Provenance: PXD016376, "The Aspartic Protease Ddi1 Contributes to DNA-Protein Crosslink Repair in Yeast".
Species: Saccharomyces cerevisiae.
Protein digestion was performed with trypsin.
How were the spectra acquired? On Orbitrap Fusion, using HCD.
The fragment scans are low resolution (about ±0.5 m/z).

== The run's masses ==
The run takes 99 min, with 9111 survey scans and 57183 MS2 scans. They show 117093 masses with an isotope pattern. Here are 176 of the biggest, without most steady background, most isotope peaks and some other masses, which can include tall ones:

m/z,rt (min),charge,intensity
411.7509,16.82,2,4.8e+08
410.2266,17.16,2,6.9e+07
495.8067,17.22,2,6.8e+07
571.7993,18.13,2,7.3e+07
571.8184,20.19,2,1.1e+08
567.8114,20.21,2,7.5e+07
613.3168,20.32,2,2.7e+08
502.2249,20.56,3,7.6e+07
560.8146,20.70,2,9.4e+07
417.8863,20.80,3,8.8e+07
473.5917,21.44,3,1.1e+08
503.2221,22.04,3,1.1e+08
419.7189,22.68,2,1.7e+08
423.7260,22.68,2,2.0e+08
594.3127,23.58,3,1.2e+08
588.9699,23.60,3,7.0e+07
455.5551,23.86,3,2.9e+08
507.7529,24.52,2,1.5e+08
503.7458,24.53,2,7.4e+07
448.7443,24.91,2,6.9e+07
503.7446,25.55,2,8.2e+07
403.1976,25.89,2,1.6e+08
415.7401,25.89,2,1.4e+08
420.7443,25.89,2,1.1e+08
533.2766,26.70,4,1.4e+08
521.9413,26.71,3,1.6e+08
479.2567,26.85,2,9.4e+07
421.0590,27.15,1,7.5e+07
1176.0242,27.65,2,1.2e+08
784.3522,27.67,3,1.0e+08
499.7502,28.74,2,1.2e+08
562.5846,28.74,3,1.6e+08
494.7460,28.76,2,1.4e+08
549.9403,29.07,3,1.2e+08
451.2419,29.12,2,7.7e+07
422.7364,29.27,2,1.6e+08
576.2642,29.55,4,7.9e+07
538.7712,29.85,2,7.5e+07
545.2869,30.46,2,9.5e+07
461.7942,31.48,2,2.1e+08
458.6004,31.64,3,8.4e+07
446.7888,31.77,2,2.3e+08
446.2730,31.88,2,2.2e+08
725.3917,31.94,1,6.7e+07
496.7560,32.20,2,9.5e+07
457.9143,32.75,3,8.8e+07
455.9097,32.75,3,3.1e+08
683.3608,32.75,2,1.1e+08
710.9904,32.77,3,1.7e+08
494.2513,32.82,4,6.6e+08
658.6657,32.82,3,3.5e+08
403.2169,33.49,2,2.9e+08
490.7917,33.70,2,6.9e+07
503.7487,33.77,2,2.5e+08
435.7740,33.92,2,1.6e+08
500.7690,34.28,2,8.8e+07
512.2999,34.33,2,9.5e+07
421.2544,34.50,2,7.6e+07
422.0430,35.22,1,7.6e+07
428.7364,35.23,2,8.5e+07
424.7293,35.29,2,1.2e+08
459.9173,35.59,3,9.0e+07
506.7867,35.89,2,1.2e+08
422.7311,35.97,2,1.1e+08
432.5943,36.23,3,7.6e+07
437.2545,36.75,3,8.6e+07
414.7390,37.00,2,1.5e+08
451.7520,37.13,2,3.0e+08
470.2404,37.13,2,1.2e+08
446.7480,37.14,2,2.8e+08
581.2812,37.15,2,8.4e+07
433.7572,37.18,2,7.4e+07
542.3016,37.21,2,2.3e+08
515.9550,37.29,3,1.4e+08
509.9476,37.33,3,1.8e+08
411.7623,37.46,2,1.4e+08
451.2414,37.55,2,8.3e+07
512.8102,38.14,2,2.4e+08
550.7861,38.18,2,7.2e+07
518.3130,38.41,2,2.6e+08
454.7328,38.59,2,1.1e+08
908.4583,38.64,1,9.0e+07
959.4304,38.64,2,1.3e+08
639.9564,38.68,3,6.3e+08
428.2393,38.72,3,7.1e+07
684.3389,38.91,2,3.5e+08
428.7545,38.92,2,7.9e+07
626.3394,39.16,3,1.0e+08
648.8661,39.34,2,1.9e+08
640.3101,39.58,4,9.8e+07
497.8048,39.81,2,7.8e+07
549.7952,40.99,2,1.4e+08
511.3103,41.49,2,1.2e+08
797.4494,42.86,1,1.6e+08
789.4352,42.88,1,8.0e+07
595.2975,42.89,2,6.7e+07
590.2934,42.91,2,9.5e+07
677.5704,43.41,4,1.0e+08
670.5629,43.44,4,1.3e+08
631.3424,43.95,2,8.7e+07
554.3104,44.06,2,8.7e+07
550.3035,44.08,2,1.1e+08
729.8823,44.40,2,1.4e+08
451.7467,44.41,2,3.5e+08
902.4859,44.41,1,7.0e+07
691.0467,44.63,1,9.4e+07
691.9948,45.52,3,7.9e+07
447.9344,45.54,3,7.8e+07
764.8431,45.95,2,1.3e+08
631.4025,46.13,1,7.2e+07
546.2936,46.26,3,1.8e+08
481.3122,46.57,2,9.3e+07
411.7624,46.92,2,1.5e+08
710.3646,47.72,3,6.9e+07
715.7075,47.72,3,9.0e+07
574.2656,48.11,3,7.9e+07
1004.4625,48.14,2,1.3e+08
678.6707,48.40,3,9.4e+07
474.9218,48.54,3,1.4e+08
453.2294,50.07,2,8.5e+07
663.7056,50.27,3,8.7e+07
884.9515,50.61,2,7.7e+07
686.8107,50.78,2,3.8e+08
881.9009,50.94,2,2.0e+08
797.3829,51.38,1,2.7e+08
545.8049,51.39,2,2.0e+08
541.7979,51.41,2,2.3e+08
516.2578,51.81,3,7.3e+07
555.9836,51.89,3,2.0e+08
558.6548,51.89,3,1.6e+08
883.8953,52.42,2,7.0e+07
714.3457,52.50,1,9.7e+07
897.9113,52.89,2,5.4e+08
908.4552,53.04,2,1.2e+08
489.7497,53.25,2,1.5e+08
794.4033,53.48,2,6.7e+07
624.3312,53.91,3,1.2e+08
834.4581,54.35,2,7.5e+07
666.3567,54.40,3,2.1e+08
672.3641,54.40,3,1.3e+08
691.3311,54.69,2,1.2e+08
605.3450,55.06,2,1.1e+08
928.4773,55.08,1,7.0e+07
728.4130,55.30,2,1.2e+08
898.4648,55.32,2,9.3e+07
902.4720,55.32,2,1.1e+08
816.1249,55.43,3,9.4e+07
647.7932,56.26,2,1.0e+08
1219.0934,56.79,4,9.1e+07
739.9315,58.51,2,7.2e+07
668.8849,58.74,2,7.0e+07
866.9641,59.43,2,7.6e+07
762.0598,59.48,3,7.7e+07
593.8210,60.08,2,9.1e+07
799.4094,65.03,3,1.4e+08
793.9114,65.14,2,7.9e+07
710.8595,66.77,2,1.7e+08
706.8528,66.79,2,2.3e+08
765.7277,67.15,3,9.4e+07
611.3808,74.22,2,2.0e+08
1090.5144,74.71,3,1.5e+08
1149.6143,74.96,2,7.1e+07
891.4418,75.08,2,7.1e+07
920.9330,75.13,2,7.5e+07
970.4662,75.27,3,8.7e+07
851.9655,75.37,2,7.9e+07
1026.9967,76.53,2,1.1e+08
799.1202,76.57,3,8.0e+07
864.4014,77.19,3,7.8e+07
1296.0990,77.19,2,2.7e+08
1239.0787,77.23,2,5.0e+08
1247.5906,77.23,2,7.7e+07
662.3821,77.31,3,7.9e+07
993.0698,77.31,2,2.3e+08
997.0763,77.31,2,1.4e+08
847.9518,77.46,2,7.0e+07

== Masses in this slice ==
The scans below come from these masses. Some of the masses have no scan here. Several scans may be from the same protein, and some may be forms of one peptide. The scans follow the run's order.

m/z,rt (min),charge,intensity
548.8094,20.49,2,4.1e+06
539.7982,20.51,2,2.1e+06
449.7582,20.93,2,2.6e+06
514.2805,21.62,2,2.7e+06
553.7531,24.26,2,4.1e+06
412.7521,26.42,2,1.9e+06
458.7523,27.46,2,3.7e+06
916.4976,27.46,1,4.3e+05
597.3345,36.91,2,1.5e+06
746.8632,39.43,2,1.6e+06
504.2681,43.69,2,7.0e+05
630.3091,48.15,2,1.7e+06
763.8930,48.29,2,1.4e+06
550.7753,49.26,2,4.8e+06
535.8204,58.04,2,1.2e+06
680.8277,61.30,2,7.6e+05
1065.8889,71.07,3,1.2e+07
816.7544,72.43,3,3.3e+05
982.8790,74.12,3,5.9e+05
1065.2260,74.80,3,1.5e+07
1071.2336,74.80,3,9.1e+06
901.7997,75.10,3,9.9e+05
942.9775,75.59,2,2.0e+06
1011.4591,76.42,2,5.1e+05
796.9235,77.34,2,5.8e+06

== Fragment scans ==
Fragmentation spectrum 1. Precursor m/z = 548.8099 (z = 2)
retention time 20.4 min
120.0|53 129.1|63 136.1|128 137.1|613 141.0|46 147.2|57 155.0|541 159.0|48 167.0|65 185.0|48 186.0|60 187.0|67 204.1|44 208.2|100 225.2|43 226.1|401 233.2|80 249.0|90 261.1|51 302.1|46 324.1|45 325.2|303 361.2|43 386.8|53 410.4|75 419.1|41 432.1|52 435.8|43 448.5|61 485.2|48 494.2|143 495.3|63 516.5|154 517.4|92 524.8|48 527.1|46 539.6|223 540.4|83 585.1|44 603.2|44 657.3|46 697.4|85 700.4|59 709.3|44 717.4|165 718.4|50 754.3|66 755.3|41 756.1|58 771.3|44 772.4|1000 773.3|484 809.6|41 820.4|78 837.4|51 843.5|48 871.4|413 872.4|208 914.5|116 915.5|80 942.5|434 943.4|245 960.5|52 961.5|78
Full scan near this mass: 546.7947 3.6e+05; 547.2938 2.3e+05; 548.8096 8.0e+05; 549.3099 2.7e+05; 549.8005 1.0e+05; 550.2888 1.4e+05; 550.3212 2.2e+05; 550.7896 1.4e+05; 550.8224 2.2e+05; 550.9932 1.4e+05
Leading candidate: R[Label:13C(6)15N(4)]VVEYDVAK[Label:13C(6)15N(2)], probability 0.99
Protein: GTP-binding protein YPT1 (YPT1, P01123)
Ions assigned: 155.0 -> y1, 226.1 -> y2, 325.2 -> y3, 302.1 -> y5(2+), 494.2 -> b4, 657.3 -> b5, 772.4 -> b6, 871.4 -> b7, 942.5 -> b8, 137.1 -> y1-H2O, 208.2 -> y2-H2O, 754.3 -> b6-H2O, 914.5 -> a8, 539.6 -> precursor-H2O(2+), 136.1 -> immonium Y, 495.3 -> b4 M+1, 773.3 -> b6 M+1, 872.4 -> b7 M+1, 943.4 -> b8 M+1

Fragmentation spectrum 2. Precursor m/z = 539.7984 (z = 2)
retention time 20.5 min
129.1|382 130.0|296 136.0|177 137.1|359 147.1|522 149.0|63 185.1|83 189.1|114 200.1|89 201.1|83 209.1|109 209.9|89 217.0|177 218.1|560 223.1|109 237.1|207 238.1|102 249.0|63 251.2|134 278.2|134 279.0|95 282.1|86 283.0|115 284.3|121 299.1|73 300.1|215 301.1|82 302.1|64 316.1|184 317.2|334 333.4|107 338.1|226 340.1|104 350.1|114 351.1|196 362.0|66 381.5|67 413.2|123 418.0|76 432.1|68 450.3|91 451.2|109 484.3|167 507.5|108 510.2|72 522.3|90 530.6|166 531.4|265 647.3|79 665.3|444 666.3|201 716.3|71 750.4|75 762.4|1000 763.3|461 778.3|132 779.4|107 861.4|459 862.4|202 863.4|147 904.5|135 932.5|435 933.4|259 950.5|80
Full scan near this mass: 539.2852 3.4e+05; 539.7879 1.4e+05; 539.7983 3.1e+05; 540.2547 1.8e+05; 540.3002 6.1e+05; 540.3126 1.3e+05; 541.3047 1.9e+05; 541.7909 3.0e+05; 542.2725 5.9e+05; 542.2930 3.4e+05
Leading candidate: RVVEYDVAK, probability 0.99
Protein: GTP-binding protein YPT1 (YPT1, P01123)
Ions assigned: 147.1 -> y1, 218.1 -> y2, 317.2 -> y3, 432.1 -> y4, 484.3 -> b4, 647.3 -> b5, 762.4 -> b6, 861.4 -> b7, 932.5 -> b8, 200.1 -> y2-H2O, 299.1 -> y3-H2O, 300.1 -> y3-NH3, 338.1 -> b3-NH3, 129.1 -> a1, 136.0 -> immonium Y, 763.3 -> b6 M+1, 862.4 -> b7 M+1, 933.4 -> b8 M+1

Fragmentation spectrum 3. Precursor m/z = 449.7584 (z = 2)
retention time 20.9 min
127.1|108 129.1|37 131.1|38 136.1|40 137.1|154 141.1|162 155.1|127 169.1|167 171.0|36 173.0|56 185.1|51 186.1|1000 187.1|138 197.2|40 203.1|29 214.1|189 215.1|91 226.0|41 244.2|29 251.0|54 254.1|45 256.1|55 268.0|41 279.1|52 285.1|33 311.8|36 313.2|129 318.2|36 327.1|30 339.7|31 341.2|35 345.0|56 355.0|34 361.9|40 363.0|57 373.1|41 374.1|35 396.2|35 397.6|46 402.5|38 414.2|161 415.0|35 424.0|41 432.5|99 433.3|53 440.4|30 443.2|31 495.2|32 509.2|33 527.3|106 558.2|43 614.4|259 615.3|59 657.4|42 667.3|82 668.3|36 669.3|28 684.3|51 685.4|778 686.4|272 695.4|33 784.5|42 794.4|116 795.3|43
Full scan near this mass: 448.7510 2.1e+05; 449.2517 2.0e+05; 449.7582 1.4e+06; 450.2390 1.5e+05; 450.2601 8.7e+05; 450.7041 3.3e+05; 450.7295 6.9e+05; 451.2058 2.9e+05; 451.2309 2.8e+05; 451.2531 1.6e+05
Leading candidate: NVASLTGTK[Label:13C(6)15N(2)], probability 0.99
Protein: Prohibitin-2 (PHB2, P50085)
Ions assigned: 155.1 -> y1, 256.1 -> y2, 313.2 -> y3, 414.2 -> y4, 527.3 -> y5, 614.4 -> y6, 685.4 -> y7, 784.5 -> y8, 214.1 -> b2, 285.1 -> b3, 137.1 -> y1-H2O, 396.2 -> y4-H2O, 667.3 -> y7-H2O, 197.2 -> b2-NH3, 268.0 -> b3-NH3, 355.0 -> b4-NH3, 186.1 -> a2, 415.0 -> y4 M+1, 686.4 -> y7 M+1

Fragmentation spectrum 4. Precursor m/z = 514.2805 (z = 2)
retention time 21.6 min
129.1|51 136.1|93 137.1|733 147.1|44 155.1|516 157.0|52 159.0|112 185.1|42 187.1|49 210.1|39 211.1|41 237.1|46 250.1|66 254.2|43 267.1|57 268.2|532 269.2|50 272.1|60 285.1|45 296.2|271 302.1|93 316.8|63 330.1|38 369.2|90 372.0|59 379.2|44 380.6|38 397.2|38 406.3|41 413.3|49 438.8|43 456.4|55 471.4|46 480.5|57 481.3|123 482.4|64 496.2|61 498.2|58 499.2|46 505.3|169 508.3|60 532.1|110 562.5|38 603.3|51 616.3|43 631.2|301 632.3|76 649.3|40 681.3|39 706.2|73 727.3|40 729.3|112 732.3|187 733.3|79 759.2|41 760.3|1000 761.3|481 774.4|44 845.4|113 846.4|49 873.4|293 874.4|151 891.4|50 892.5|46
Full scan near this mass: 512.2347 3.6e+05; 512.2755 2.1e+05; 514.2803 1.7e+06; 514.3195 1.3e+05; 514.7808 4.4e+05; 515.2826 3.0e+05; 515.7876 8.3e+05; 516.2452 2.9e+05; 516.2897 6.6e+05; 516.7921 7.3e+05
Leading candidate: SR[Label:13C(6)15N(4)]DYVELK[Label:13C(6)15N(2)], probability 0.99
Protein: Prohibitin-2 (PHB2, P50085)
Ions assigned: 155.1 -> y1, 268.2 -> y2, 397.2 -> y3, 330.1 -> y5(2+), 774.4 -> y6, 254.2 -> b2, 369.2 -> b3, 532.1 -> b4, 631.2 -> b5, 760.3 -> b6, 873.4 -> b7, 137.1 -> y1-H2O, 250.1 -> y2-H2O, 237.1 -> b2-NH3, 603.3 -> a5, 732.3 -> a6, 845.4 -> a7, 505.3 -> precursor-H2O(2+), 136.1 -> immonium Y, 632.3 -> b5 M+1, 761.3 -> b6 M+1, 874.4 -> b7 M+1

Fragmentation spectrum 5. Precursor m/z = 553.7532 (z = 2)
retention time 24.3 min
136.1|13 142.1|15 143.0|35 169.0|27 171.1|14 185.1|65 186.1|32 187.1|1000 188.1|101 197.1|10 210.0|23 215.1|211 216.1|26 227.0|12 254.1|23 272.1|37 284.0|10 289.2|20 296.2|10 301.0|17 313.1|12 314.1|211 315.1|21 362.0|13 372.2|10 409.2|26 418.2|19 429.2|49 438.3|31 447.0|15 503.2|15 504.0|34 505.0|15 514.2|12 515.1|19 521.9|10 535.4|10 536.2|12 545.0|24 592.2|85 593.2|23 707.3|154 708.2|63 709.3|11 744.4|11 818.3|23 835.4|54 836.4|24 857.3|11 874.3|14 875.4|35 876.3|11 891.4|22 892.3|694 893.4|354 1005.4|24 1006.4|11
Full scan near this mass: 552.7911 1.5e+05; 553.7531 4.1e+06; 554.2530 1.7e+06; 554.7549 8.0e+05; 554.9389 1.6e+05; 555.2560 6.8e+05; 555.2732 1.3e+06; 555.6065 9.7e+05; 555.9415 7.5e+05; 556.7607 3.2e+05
Leading candidate: TLGQDYDER[Label:13C(6)15N(4)], probability 0.99
Protein: Prohibitin-2 (PHB2, P50085)
Ions assigned: 185.1 -> y1, 314.1 -> y2, 429.2 -> y3, 592.2 -> y4, 707.3 -> y5, 835.4 -> y6, 892.3 -> y7, 1005.4 -> y8, 215.1 -> b2, 272.1 -> b3, 818.3 -> y6-NH3, 409.2 -> y6-H2O(2+), 875.4 -> y7-NH3, 254.1 -> b3-H2O, 187.1 -> a2, 593.2 -> y4 M+1, 708.2 -> y5 M+1, 836.4 -> y6 M+1, 876.3 -> y7-NH3 M+1, 893.4 -> y7 M+1, 1006.4 -> y8 M+1

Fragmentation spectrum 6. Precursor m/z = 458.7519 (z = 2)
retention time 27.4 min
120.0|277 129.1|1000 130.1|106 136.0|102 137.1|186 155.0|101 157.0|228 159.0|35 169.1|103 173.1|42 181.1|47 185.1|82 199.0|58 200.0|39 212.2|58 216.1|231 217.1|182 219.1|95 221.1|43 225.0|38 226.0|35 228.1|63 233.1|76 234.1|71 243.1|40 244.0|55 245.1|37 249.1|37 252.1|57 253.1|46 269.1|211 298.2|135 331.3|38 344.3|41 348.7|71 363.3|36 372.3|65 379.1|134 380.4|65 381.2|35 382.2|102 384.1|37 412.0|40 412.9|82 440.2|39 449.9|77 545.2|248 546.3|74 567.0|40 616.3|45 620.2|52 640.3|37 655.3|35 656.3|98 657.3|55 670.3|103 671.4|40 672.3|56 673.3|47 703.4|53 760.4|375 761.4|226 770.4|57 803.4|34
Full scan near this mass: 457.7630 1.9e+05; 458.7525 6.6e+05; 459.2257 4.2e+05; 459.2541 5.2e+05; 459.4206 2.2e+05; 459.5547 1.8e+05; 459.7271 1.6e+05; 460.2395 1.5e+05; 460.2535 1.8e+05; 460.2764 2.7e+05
Leading candidate: GVSQYLNK[Label:13C(6)15N(2)], probability 0.99
Protein: Alanine/arginine aminopeptidase (AAP1, P37898) (or a close relative)
Ions assigned: 155.0 -> y1, 269.1 -> y2, 382.2 -> y3, 545.2 -> y4, 760.4 -> y6, 157.0 -> b2, 244.0 -> b3, 137.1 -> y1-H2O, 252.1 -> y2-NH3, 655.3 -> y5-H2O, 656.3 -> y5-NH3, 129.1 -> a2, 216.1 -> a3, 620.2 -> a6, 136.0 -> immonium Y, 546.3 -> y4 M+1, 657.3 -> y5-NH3 M+1, 761.4 -> y6 M+1

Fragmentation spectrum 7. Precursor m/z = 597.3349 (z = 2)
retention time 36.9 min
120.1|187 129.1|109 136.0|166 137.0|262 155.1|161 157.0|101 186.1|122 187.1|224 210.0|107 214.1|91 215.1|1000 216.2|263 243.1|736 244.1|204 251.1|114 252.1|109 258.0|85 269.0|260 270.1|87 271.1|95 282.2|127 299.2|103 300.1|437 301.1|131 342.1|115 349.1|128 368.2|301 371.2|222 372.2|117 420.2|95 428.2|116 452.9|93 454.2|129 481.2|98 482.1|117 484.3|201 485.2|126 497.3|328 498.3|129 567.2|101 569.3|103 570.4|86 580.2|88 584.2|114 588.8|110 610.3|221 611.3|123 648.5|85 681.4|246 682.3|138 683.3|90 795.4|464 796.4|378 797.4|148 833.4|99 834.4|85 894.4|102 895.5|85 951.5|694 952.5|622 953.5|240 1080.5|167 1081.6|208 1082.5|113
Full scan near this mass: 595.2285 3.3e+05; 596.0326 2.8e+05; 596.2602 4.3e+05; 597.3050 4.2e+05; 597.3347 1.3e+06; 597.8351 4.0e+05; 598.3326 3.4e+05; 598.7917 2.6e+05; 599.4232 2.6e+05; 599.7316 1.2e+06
Leading candidate: IEGVNAIEVNK[Label:13C(6)15N(2)], probability 0.99
Protein: Alanine/arginine aminopeptidase (AAP1, P37898)
Ions assigned: 155.1 -> y1, 269.0 -> y2, 368.2 -> y3, 497.3 -> y4, 610.3 -> y5, 681.4 -> y6, 795.4 -> y7, 894.4 -> y8, 951.5 -> y9, 1080.5 -> y10, 243.1 -> b2, 300.1 -> b3, 584.2 -> b6, 137.0 -> y1-H2O, 251.1 -> y2-H2O, 282.2 -> b3-H2O, 567.2 -> b6-NH3, 215.1 -> a2, 371.2 -> a4, 498.3 -> y4 M+1, 682.3 -> y6 M+1

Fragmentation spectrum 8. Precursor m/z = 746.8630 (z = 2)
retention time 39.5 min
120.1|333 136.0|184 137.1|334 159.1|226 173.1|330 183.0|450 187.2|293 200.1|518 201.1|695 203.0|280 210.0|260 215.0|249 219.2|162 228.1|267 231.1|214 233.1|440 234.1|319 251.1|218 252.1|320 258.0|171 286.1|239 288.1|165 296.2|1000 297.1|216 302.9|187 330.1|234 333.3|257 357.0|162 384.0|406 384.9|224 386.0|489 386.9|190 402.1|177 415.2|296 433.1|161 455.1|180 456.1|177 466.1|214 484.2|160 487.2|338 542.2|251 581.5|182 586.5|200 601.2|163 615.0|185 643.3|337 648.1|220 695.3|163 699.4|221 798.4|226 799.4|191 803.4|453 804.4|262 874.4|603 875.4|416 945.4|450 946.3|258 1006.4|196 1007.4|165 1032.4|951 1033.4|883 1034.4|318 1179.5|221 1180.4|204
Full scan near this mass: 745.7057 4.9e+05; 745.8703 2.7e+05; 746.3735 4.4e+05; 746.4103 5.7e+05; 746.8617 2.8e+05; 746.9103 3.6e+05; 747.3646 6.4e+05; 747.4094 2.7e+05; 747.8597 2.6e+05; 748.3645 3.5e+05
Leading candidate: VTLFSAAC[Carbamidomethyl]TSGNEK[Label:13C(6)15N(2)], probability 0.99
Protein: Alanine/arginine aminopeptidase (AAP1, P37898)
Ions assigned: 455.1 -> y4, 542.2 -> y5, 643.3 -> y6, 803.4 -> y7, 402.1 -> y7(2+), 874.4 -> y8, 945.4 -> y9, 1032.4 -> y10, 1179.5 -> y11, 201.1 -> b2, 137.1 -> y1-H2O, 183.0 -> b2-H2O, 296.2 -> b3-H2O, 601.2 -> b6-H2O, 173.1 -> a2, 120.1 -> immonium F, 804.4 -> y7 M+1, 875.4 -> y8 M+1, 946.3 -> y9 M+1, 1180.4 -> y11 M+1

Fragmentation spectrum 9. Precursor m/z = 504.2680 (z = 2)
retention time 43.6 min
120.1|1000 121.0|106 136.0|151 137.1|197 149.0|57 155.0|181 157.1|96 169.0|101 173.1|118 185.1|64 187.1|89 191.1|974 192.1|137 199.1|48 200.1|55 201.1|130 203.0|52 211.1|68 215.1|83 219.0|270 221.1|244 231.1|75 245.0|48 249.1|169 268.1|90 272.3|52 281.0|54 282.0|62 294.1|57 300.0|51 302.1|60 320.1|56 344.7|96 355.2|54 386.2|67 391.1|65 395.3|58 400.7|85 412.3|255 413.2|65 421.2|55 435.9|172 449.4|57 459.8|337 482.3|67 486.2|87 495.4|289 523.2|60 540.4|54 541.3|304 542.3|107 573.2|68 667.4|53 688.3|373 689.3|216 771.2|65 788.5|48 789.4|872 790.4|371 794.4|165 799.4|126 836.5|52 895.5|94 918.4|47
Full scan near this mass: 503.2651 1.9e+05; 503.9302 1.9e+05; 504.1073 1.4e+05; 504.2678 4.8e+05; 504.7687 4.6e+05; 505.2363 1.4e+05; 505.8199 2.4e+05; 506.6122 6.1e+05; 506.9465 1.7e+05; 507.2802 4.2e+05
Leading candidate: AFTFEGSLK[Label:13C(6)15N(2)], probability 0.99
Protein: Alanine/arginine aminopeptidase (AAP1, P37898)
Ions assigned: 155.0 -> y1, 268.1 -> y2, 355.2 -> y3, 412.3 -> y4, 541.3 -> y5, 688.3 -> y6, 344.7 -> y6(2+), 789.4 -> y7, 219.0 -> b2, 320.1 -> b3, 137.1 -> y1-H2O, 523.2 -> y5-H2O, 918.4 -> y8-H2O, 459.8 -> y8-H2O(2+), 201.1 -> b2-H2O, 302.1 -> b3-H2O, 191.1 -> a2, 495.4 -> precursor-H2O(2+), 120.1 -> immonium F, 413.2 -> y4 M+1, 542.3 -> y5 M+1, 689.3 -> y6 M+1, 790.4 -> y7 M+1

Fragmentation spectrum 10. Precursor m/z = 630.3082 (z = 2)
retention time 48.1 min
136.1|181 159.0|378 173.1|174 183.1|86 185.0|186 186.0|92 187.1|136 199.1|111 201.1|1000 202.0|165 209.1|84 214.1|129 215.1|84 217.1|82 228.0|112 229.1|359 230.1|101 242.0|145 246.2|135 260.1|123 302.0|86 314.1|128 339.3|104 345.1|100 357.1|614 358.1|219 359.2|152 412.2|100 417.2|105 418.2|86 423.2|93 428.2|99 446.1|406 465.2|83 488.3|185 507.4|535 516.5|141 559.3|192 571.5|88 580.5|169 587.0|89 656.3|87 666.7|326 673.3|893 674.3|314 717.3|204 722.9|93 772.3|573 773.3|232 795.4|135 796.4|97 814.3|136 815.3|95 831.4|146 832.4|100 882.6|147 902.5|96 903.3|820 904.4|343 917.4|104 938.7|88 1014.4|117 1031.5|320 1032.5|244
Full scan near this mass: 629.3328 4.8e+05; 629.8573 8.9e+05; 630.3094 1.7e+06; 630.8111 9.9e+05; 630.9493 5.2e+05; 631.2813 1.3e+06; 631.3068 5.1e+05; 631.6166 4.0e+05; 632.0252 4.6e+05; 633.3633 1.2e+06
Leading candidate: DLQMVNITC[Carbamidomethyl]R[Label:13C(6)15N(4)], probability 0.99
Protein: Prohibitin-2 (PHB2, P50085)
Ions assigned: 185.0 -> y1, 345.1 -> y2, 446.1 -> y3, 559.3 -> y4, 673.3 -> y5, 772.3 -> y6, 903.3 -> y7, 1031.5 -> y8, 229.1 -> b2, 357.1 -> b3, 488.3 -> b4, 814.3 -> b7, 428.2 -> y3-H2O, 1014.4 -> y8-NH3, 201.1 -> a2, 674.3 -> y5 M+1, 773.3 -> y6 M+1, 904.4 -> y7 M+1, 1032.5 -> y8 M+1

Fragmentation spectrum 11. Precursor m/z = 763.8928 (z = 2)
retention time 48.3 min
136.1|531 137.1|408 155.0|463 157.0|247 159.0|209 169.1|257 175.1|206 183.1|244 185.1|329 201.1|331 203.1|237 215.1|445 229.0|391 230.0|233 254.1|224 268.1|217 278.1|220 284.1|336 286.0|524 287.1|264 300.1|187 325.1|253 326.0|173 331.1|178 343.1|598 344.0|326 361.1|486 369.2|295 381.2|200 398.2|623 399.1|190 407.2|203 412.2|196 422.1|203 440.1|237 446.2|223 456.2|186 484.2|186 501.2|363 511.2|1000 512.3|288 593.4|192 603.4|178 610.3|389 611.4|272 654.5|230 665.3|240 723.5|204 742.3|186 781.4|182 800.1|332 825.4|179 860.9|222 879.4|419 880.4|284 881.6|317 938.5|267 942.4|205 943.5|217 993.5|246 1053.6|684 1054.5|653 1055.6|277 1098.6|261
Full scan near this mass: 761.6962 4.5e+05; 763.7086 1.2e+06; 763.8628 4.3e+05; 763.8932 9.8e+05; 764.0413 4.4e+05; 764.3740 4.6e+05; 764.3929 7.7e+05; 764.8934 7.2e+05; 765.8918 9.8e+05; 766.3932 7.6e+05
Leading candidate: DSTGIDNTLVLNEK[Label:13C(6)15N(2)], probability 0.99
Protein: Alanine/arginine aminopeptidase (AAP1, P37898)
Ions assigned: 155.0 -> y1, 284.1 -> y2, 398.2 -> y3, 511.2 -> y4, 610.3 -> y5, 723.5 -> y6, 938.5 -> y8, 1053.6 -> y9, 203.1 -> b2, 361.1 -> b4, 381.2 -> y3-NH3, 185.1 -> b2-H2O, 286.0 -> b3-H2O, 343.1 -> b4-H2O, 456.2 -> b5-H2O, 175.1 -> a2, 446.2 -> a5, 399.1 -> y3 M+1, 512.3 -> y4 M+1

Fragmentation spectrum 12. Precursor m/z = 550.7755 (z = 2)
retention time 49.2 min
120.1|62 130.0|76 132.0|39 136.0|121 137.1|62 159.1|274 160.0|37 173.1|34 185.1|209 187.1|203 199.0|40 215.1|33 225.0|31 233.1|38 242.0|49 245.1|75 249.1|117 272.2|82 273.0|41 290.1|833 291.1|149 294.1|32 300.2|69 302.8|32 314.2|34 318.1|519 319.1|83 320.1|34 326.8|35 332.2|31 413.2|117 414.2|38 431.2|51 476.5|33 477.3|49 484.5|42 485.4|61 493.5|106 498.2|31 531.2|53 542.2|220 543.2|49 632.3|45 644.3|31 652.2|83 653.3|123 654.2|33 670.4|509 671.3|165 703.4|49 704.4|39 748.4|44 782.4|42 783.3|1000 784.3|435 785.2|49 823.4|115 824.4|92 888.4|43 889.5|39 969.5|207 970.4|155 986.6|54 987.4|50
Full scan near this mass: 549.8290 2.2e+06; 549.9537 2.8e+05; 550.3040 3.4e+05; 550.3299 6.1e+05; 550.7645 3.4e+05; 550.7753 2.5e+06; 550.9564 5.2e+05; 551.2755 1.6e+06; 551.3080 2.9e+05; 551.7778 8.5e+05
Leading candidate: MWLQEIDR[Label:13C(6)15N(4)], probability 0.99
Protein: GTP-binding protein YPT1 (YPT1, P01123)
Ions assigned: 185.1 -> y1, 413.2 -> y3, 670.4 -> y5, 783.3 -> y6, 969.5 -> y7, 318.1 -> b2, 431.2 -> b3, 652.2 -> y5-H2O, 653.3 -> y5-NH3, 290.1 -> a2, 531.2 -> a4, 159.1 -> immonium W, 414.2 -> y3 M+1, 654.2 -> y5-NH3 M+1, 784.3 -> y6 M+1, 970.4 -> y7 M+1

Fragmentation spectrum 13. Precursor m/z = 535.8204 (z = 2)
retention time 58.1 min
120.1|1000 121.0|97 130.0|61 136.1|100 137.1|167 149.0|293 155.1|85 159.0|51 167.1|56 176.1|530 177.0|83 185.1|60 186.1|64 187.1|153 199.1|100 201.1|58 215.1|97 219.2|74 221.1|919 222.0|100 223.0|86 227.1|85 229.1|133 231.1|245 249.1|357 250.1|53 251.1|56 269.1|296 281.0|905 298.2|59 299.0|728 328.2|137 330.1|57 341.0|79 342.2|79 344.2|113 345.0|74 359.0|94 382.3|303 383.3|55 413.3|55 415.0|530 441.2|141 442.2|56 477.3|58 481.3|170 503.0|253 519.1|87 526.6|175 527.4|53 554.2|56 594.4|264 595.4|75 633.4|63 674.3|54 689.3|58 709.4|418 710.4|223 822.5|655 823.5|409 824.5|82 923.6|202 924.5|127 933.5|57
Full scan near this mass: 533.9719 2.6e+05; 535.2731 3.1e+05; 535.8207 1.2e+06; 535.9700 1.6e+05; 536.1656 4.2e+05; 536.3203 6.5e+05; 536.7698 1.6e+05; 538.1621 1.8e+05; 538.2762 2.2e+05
Leading candidate: FTLDLVLNK[Label:13C(6)15N(2)], probability 0.99
Protein: Alanine/arginine aminopeptidase (AAP1, P37898)
Ions assigned: 155.1 -> y1, 269.1 -> y2, 382.3 -> y3, 481.3 -> y4, 594.4 -> y5, 709.4 -> y6, 822.5 -> y7, 923.6 -> y8, 249.1 -> b2, 477.3 -> b4, 689.3 -> b6, 137.1 -> y1-H2O, 251.1 -> y2-H2O, 231.1 -> b2-H2O, 344.2 -> b3-H2O, 221.1 -> a2, 383.3 -> y3 M+1, 595.4 -> y5 M+1, 710.4 -> y6 M+1, 823.5 -> y7 M+1, 924.5 -> y8 M+1

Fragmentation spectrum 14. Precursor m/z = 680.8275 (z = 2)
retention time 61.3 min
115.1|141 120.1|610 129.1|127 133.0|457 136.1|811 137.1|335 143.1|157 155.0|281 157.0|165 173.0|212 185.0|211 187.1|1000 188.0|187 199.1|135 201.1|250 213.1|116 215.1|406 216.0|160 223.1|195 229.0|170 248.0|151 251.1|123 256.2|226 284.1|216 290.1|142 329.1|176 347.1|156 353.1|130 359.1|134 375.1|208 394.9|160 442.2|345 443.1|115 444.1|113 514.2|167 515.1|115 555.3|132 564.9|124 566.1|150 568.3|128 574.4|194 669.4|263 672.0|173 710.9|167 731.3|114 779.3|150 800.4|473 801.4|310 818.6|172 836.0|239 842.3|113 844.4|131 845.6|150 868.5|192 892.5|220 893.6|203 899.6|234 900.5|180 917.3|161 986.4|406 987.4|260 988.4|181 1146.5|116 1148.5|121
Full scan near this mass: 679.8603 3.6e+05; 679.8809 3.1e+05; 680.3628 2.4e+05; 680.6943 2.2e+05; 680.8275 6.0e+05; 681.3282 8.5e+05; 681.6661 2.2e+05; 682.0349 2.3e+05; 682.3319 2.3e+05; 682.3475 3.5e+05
Leading candidate: DVC[Carbamidomethyl]SVMNIWTK[Label:13C(6)15N(2)], probability 0.99
Protein: Alanine/arginine aminopeptidase (AAP1, P37898)
Ions assigned: 155.0 -> y1, 256.2 -> y2, 442.2 -> y3, 555.3 -> y4, 669.4 -> y5, 800.4 -> y6, 899.6 -> y7, 986.4 -> y8, 1146.5 -> y9, 215.1 -> b2, 375.1 -> b3, 187.1 -> a2, 347.1 -> a3, 672.0 -> precursor-H2O(2+), 443.1 -> y3 M+1, 801.4 -> y6 M+1, 987.4 -> y8 M+1

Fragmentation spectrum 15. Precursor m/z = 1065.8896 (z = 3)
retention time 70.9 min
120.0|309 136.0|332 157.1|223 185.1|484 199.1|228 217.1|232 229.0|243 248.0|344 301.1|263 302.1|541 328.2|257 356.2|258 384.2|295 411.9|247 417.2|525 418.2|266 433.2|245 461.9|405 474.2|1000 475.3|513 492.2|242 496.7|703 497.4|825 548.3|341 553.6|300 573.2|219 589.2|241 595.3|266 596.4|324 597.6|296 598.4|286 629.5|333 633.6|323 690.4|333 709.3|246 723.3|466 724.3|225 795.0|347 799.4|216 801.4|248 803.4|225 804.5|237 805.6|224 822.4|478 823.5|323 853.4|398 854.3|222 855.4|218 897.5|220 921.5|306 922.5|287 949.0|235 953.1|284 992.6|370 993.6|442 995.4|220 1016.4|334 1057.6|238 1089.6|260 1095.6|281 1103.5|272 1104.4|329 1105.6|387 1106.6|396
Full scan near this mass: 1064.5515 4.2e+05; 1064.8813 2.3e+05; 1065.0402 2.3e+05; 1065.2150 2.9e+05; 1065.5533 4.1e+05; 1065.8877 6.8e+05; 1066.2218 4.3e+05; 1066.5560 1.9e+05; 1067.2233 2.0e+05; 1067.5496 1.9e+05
Leading candidate: RNIPIEVVALIN[Deamidated]DTTGTLVASYYTDPETK selected as M+1, probability 0.55; RNIPIEVVALINDTTGTLVASYYTDPETK selected as M+2, probability 0.20; RN[Deamidated]IPIEVVALINDTTGTLVASYYTDPETK selected as M+1, probability 0.10
Deamidation and a 13C precursor both add about 1 Da.
Protein: Hexokinase-2 (HXK2, P04807)
Ions assigned (first sequence): 248.0 -> y2, 474.2 -> y4, 589.2 -> y5, 690.4 -> y6, 853.4 -> y7, 1016.4 -> y8, 1103.5 -> y9, 384.2 -> b3, 723.3 -> b6, 822.4 -> b7, 411.9 -> b7(2+), 921.5 -> b8, 992.6 -> b9, 496.7 -> b9(2+), 1105.6 -> b10, 553.6 -> b10(2+), 804.5 -> b7-H2O, 356.2 -> a3, 136.0 -> immonium Y, 724.3 -> b6 M+1

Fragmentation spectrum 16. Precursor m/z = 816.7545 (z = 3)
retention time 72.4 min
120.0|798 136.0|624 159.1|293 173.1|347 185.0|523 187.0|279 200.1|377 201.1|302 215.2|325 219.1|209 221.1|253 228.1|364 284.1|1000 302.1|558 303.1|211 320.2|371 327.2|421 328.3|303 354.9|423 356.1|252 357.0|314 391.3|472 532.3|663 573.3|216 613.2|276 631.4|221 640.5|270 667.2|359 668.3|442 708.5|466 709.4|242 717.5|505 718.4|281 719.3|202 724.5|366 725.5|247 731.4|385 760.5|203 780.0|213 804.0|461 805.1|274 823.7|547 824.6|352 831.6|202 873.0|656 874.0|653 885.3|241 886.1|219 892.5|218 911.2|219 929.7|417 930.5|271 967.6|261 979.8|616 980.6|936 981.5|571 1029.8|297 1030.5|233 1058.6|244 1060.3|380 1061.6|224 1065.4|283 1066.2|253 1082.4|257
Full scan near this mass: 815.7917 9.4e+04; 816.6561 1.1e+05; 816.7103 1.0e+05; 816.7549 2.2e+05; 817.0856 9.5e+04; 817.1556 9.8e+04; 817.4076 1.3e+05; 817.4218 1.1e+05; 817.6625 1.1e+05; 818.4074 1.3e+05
Leading candidate: ATFAVTLVSESFLTHLSNMDVR[Label:13C(6)15N(4)], probability 0.99
Protein: Alanine/arginine aminopeptidase (AAP1, P37898)
Ions assigned: 185.0 -> y1, 284.1 -> y2, 200.1 -> y3(2+), 731.4 -> y6, 981.5 -> y8, 780.0 -> y13(2+), 823.7 -> y14(2+), 873.0 -> y15(2+), 929.7 -> y16(2+), 979.8 -> y17(2+), 1029.8 -> y18(2+), 173.1 -> b2, 320.2 -> b3, 391.3 -> b4, 573.3 -> b6-H2O, 120.0 -> immonium F

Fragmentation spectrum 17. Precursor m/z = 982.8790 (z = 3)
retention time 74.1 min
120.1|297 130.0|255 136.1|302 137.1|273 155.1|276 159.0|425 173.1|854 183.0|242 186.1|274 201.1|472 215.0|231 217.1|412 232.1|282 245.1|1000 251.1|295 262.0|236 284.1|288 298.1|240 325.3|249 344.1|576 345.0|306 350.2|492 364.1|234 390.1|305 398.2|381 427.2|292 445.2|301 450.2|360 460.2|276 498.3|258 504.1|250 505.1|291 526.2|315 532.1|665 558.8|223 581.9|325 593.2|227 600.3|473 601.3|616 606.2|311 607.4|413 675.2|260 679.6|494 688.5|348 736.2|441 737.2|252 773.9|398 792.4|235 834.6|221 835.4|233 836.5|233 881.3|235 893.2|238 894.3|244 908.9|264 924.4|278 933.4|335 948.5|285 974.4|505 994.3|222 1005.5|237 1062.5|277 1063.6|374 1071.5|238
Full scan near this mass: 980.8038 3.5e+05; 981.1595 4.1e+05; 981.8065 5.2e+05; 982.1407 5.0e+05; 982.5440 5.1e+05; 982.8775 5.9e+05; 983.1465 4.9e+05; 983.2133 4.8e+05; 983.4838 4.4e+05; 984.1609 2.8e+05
Leading candidate: RLQPGSPVLGGVLTLGLTNFTSFEALEK selected as M+2, probability 0.90
Protein: Alanine/arginine aminopeptidase (AAP1, P37898)
Ions assigned: 460.2 -> y4, 924.4 -> y8, 1071.5 -> y9, 593.2 -> y10(2+), 398.2 -> b3, 835.4 -> b8, 948.5 -> b9, 1005.5 -> b10, 1062.5 -> b11, 688.5 -> b14(2+), 773.9 -> b16(2+), 130.0 -> y1-NH3, 736.2 -> y6 or b7, 120.1 -> immonium F

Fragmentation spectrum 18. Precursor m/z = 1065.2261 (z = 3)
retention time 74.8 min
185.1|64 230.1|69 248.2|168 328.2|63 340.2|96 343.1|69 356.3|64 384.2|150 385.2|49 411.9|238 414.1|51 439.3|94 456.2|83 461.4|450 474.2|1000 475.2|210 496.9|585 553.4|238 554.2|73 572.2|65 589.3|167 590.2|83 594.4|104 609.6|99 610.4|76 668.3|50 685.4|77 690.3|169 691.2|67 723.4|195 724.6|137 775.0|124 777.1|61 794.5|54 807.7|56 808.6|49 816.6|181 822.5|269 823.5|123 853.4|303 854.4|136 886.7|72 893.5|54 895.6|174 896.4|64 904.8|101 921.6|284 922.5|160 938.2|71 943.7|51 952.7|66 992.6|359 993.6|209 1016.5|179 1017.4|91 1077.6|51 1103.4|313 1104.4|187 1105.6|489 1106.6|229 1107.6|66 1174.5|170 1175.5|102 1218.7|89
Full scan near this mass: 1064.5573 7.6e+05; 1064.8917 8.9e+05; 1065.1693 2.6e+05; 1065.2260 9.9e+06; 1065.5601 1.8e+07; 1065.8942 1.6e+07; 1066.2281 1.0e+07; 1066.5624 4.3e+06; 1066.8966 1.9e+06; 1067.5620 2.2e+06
Leading candidate: RNIPIEVVALINDTTGTLVASYYTDPETK, probability 0.99
Protein: Hexokinase-2 (HXK2, P04807)
Ions assigned: 248.2 -> y2, 474.2 -> y4, 589.3 -> y5, 690.3 -> y6, 853.4 -> y7, 1016.5 -> y8, 1103.4 -> y9, 1174.5 -> y10, 384.2 -> b3, 594.4 -> b5, 723.4 -> b6, 822.5 -> b7, 411.9 -> b7(2+), 921.6 -> b8, 461.4 -> b8(2+), 992.6 -> b9, 496.9 -> b9(2+), 1105.6 -> b10, 553.4 -> b10(2+), 1218.7 -> b11, 775.0 -> b14(2+), 904.8 -> b17(2+), 230.1 -> y2-H2O, 456.2 -> y4-H2O, 572.2 -> y5-NH3, 816.6 -> b15-H2O(2+), 895.6 -> b17-H2O(2+), 356.3 -> a3, 794.5 -> a7, 893.5 -> a8, 1077.6 -> a10, 385.2 -> b3 M+1, 475.2 -> y4 M+1, 590.2 -> y5 M+1, 691.2 -> y6 M+1, 854.4 -> y7 M+1, 922.5 -> b8 M+1, 993.6 -> b9 M+1, 1017.4 -> y8 M+1, 1104.4 -> y9 M+1, 1106.6 -> b10 M+1, 1175.5 -> y10 M+1

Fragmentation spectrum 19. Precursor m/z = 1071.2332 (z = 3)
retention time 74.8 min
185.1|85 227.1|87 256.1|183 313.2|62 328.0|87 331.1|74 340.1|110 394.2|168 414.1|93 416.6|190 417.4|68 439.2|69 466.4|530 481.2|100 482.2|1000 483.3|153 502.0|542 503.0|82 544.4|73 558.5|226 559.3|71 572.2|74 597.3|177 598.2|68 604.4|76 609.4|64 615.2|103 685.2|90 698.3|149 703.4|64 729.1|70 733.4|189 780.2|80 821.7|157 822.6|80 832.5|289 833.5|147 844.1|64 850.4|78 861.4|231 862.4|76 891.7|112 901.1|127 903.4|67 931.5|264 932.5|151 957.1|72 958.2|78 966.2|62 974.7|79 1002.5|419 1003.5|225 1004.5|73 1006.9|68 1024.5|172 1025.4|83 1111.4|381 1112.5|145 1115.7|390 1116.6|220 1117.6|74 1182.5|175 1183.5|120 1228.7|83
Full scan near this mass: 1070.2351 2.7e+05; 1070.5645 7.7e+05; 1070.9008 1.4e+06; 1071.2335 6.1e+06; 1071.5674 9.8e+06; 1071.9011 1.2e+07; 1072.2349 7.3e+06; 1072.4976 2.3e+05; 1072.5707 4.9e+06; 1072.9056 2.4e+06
Leading candidate: R[Label:13C(6)15N(4)]NIPIEVVALINDTTGTLVASYYTDPETK[Label:13C(6)15N(2)], probability 0.99
Protein: Hexokinase-2 (HXK2, P04807)
Ions assigned: 256.1 -> y2, 482.2 -> y4, 597.3 -> y5, 698.3 -> y6, 861.4 -> y7, 1024.5 -> y8, 1111.4 -> y9, 1182.5 -> y10, 394.2 -> b3, 604.4 -> b5, 733.4 -> b6, 832.5 -> b7, 416.6 -> b7(2+), 931.5 -> b8, 466.4 -> b8(2+), 1002.5 -> b9, 502.0 -> b9(2+), 1115.7 -> b10, 558.5 -> b10(2+), 1228.7 -> b11, 615.2 -> b11(2+), 780.2 -> b14(2+), 966.2 -> b18(2+), 821.7 -> b15-H2O(2+), 957.1 -> b18-H2O(2+), 483.3 -> y4 M+1, 598.2 -> y5 M+1, 833.5 -> b7 M+1, 862.4 -> y7 M+1, 932.5 -> b8 M+1, 1003.5 -> b9 M+1, 1025.4 -> y8 M+1, 1112.5 -> y9 M+1, 1116.6 -> b10 M+1, 1183.5 -> y10 M+1

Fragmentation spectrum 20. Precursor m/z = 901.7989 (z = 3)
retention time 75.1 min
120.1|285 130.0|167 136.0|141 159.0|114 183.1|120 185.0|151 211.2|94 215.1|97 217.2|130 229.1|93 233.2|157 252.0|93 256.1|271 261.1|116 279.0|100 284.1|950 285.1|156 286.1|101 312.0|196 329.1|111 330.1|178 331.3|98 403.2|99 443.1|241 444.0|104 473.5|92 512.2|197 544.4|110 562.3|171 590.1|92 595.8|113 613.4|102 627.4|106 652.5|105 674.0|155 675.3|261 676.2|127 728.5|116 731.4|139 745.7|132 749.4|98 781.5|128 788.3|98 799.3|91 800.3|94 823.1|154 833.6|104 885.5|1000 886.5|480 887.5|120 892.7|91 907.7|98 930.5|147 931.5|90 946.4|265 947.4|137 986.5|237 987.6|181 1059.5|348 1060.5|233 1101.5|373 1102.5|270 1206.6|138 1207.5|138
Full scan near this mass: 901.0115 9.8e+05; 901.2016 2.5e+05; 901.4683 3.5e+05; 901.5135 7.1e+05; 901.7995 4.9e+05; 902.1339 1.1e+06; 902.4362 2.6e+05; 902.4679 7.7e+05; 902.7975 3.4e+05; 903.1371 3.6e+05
Leading candidate: IFNEGTHFIFPWLDTPIIYDVR[Label:13C(6)15N(4)], probability 0.99
Protein: Prohibitin-2 (PHB2, P50085)
Ions assigned: 185.0 -> y1, 284.1 -> y2, 562.3 -> y4, 675.3 -> y5, 885.5 -> y7, 986.5 -> y8, 1101.5 -> y9, 749.4 -> y12(2+), 823.1 -> y13(2+), 261.1 -> b2, 799.3 -> b7, 946.4 -> b8, 1059.5 -> b9, 1206.6 -> b10, 652.5 -> b11(2+), 745.7 -> b12(2+), 233.2 -> a2, 120.1 -> immonium F, 136.0 -> immonium Y, 159.0 -> immonium W, 676.2 -> y5 M+1, 886.5 -> y7 M+1, 947.4 -> b8 M+1, 987.6 -> y8 M+1, 1060.5 -> b9 M+1, 1102.5 -> y9 M+1

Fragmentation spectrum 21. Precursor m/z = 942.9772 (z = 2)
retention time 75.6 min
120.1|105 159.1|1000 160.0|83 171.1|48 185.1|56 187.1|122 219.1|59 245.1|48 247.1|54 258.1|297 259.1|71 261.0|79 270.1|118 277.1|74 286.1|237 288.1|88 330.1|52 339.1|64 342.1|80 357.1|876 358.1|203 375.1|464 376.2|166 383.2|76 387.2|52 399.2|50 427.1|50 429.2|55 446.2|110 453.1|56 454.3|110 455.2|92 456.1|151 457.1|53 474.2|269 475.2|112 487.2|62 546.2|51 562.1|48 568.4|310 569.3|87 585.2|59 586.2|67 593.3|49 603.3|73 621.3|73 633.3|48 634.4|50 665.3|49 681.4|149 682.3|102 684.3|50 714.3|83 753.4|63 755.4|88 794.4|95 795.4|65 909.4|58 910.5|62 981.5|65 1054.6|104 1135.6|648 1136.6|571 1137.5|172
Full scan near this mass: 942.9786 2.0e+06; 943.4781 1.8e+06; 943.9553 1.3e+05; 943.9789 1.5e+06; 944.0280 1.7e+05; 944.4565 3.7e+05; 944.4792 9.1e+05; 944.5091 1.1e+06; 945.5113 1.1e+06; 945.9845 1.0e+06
Leading candidate: STWVFEPEDILNALDK[Label:13C(6)15N(2)], probability 0.99
Protein: Alanine/arginine aminopeptidase (AAP1, P37898)
Ions assigned: 270.1 -> y2, 383.2 -> y3, 454.3 -> y4, 568.4 -> y5, 681.4 -> y6, 794.4 -> y7, 909.4 -> y8, 1135.6 -> y10, 375.1 -> b3, 474.2 -> b4, 621.3 -> b5, 171.1 -> b2-H2O, 357.1 -> b3-H2O, 456.1 -> b4-H2O, 603.3 -> b5-H2O, 446.2 -> a4, 593.3 -> a5, 120.1 -> immonium F, 159.1 -> immonium W, 358.1 -> b3-H2O M+1, 376.2 -> b3 M+1, 475.2 -> b4 M+1, 569.3 -> y5 M+1, 1136.6 -> y10 M+1

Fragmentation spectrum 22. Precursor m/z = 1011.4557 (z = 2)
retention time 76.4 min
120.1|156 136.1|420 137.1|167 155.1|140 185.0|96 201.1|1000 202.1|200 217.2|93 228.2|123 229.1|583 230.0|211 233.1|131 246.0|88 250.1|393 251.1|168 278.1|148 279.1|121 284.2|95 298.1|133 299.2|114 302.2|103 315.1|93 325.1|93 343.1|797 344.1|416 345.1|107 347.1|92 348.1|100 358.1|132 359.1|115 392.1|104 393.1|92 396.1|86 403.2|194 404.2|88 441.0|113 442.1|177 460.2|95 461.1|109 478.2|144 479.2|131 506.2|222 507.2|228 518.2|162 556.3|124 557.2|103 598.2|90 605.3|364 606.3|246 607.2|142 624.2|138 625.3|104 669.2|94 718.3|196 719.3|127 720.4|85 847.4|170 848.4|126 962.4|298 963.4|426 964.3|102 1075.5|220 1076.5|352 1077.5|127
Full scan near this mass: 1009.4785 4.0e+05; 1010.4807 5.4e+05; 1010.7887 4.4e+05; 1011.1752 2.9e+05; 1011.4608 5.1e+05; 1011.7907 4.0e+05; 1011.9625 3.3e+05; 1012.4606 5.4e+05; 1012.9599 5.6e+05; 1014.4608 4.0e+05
Leading candidate: DLNYYDYLDELSDTFK[Label:13C(6)15N(2)], probability 0.99
Protein: Translation initiation factor eIF2 assembly protein (CDC123, Q05791)
Ions assigned: 155.1 -> y1, 302.2 -> y2, 403.2 -> y3, 518.2 -> y4, 605.3 -> y5, 718.3 -> y6, 847.4 -> y7, 962.4 -> y8, 1075.5 -> y9, 229.1 -> b2, 343.1 -> b3, 506.2 -> b4, 669.2 -> b5, 284.2 -> y2-H2O, 325.1 -> b3-H2O, 201.1 -> a2, 315.1 -> a3, 478.2 -> a4, 120.1 -> immonium F, 136.1 -> immonium Y

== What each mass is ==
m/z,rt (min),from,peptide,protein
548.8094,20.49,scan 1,R[Label:13C(6)15N(4)]VVEYDVAK[Label:13C(6)15N(2)],YPT1
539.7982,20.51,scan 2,RVVEYDVAK,YPT1
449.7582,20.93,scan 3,NVASLTGTK[Label:13C(6)15N(2)],PHB2
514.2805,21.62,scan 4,SR[Label:13C(6)15N(4)]DYVELK[Label:13C(6)15N(2)],PHB2
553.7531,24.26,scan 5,TLGQDYDER[Label:13C(6)15N(4)],PHB2
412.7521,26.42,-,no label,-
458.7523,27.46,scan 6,GVSQYLNK[Label:13C(6)15N(2)],AAP1 (or a close relative)
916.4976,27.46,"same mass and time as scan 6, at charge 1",GVSQYLNK[Label:13C(6)15N(2)],AAP1 (or a close relative)
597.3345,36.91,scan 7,IEGVNAIEVNK[Label:13C(6)15N(2)],AAP1
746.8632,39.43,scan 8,VTLFSAAC[Carbamidomethyl]TSGNEK[Label:13C(6)15N(2)],AAP1
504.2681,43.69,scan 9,AFTFEGSLK[Label:13C(6)15N(2)],AAP1
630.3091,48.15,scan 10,DLQMVNITC[Carbamidomethyl]R[Label:13C(6)15N(4)],PHB2
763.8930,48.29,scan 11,DSTGIDNTLVLNEK[Label:13C(6)15N(2)],AAP1
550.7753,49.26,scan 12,MWLQEIDR[Label:13C(6)15N(4)],YPT1
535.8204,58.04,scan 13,FTLDLVLNK[Label:13C(6)15N(2)],AAP1
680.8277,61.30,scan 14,DVC[Carbamidomethyl]SVMNIWTK[Label:13C(6)15N(2)],AAP1
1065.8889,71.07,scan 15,RNIPIEVVALIN[Deamidated]DTTGTLVASYYTDPETK selected as M+1 (uncertain),HXK2
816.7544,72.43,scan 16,ATFAVTLVSESFLTHLSNMDVR[Label:13C(6)15N(4)],AAP1
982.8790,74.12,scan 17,RLQPGSPVLGGVLTLGLTNFTSFEALEK selected as M+2,AAP1
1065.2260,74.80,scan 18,RNIPIEVVALINDTTGTLVASYYTDPETK,HXK2
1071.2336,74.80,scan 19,R[Label:13C(6)15N(4)]NIPIEVVALINDTTGTLVASYYTDPETK[Label:13C(6)15N(2)],HXK2
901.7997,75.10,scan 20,IFNEGTHFIFPWLDTPIIYDVR[Label:13C(6)15N(4)],PHB2
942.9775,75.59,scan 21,STWVFEPEDILNALDK[Label:13C(6)15N(2)],AAP1
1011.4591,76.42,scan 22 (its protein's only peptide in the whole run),DLNYYDYLDELSDTFK[Label:13C(6)15N(2)],CDC123 (rests on one peptide)
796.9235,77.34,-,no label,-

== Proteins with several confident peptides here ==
- Scans 1, 2 and 12: 2 peptides of GTP-binding protein YPT1 (YPT1, P01123). These scans cover residues 101-108 and 129-137 of its 206 residues.
- Scans 3, 4, 5, 10 and 20: 5 peptides of Prohibitin-2 (PHB2, P50085). These scans cover residues 80-101, 106-124, 140-148 and 262-269 of its 310 residues.
- Scans 6, 7, 8, 9, 11, 13, 14, 16, 17 and 21: 10 peptides of Alanine/arginine aminopeptidase (AAP1, P37898). These scans cover residues 25-33, 60-70, 150-171, 408-415, 437-447, 493-506, 601-625, 646-659 and 780-807 of its 856 residues. 1 of the peptides could also come from a close relative.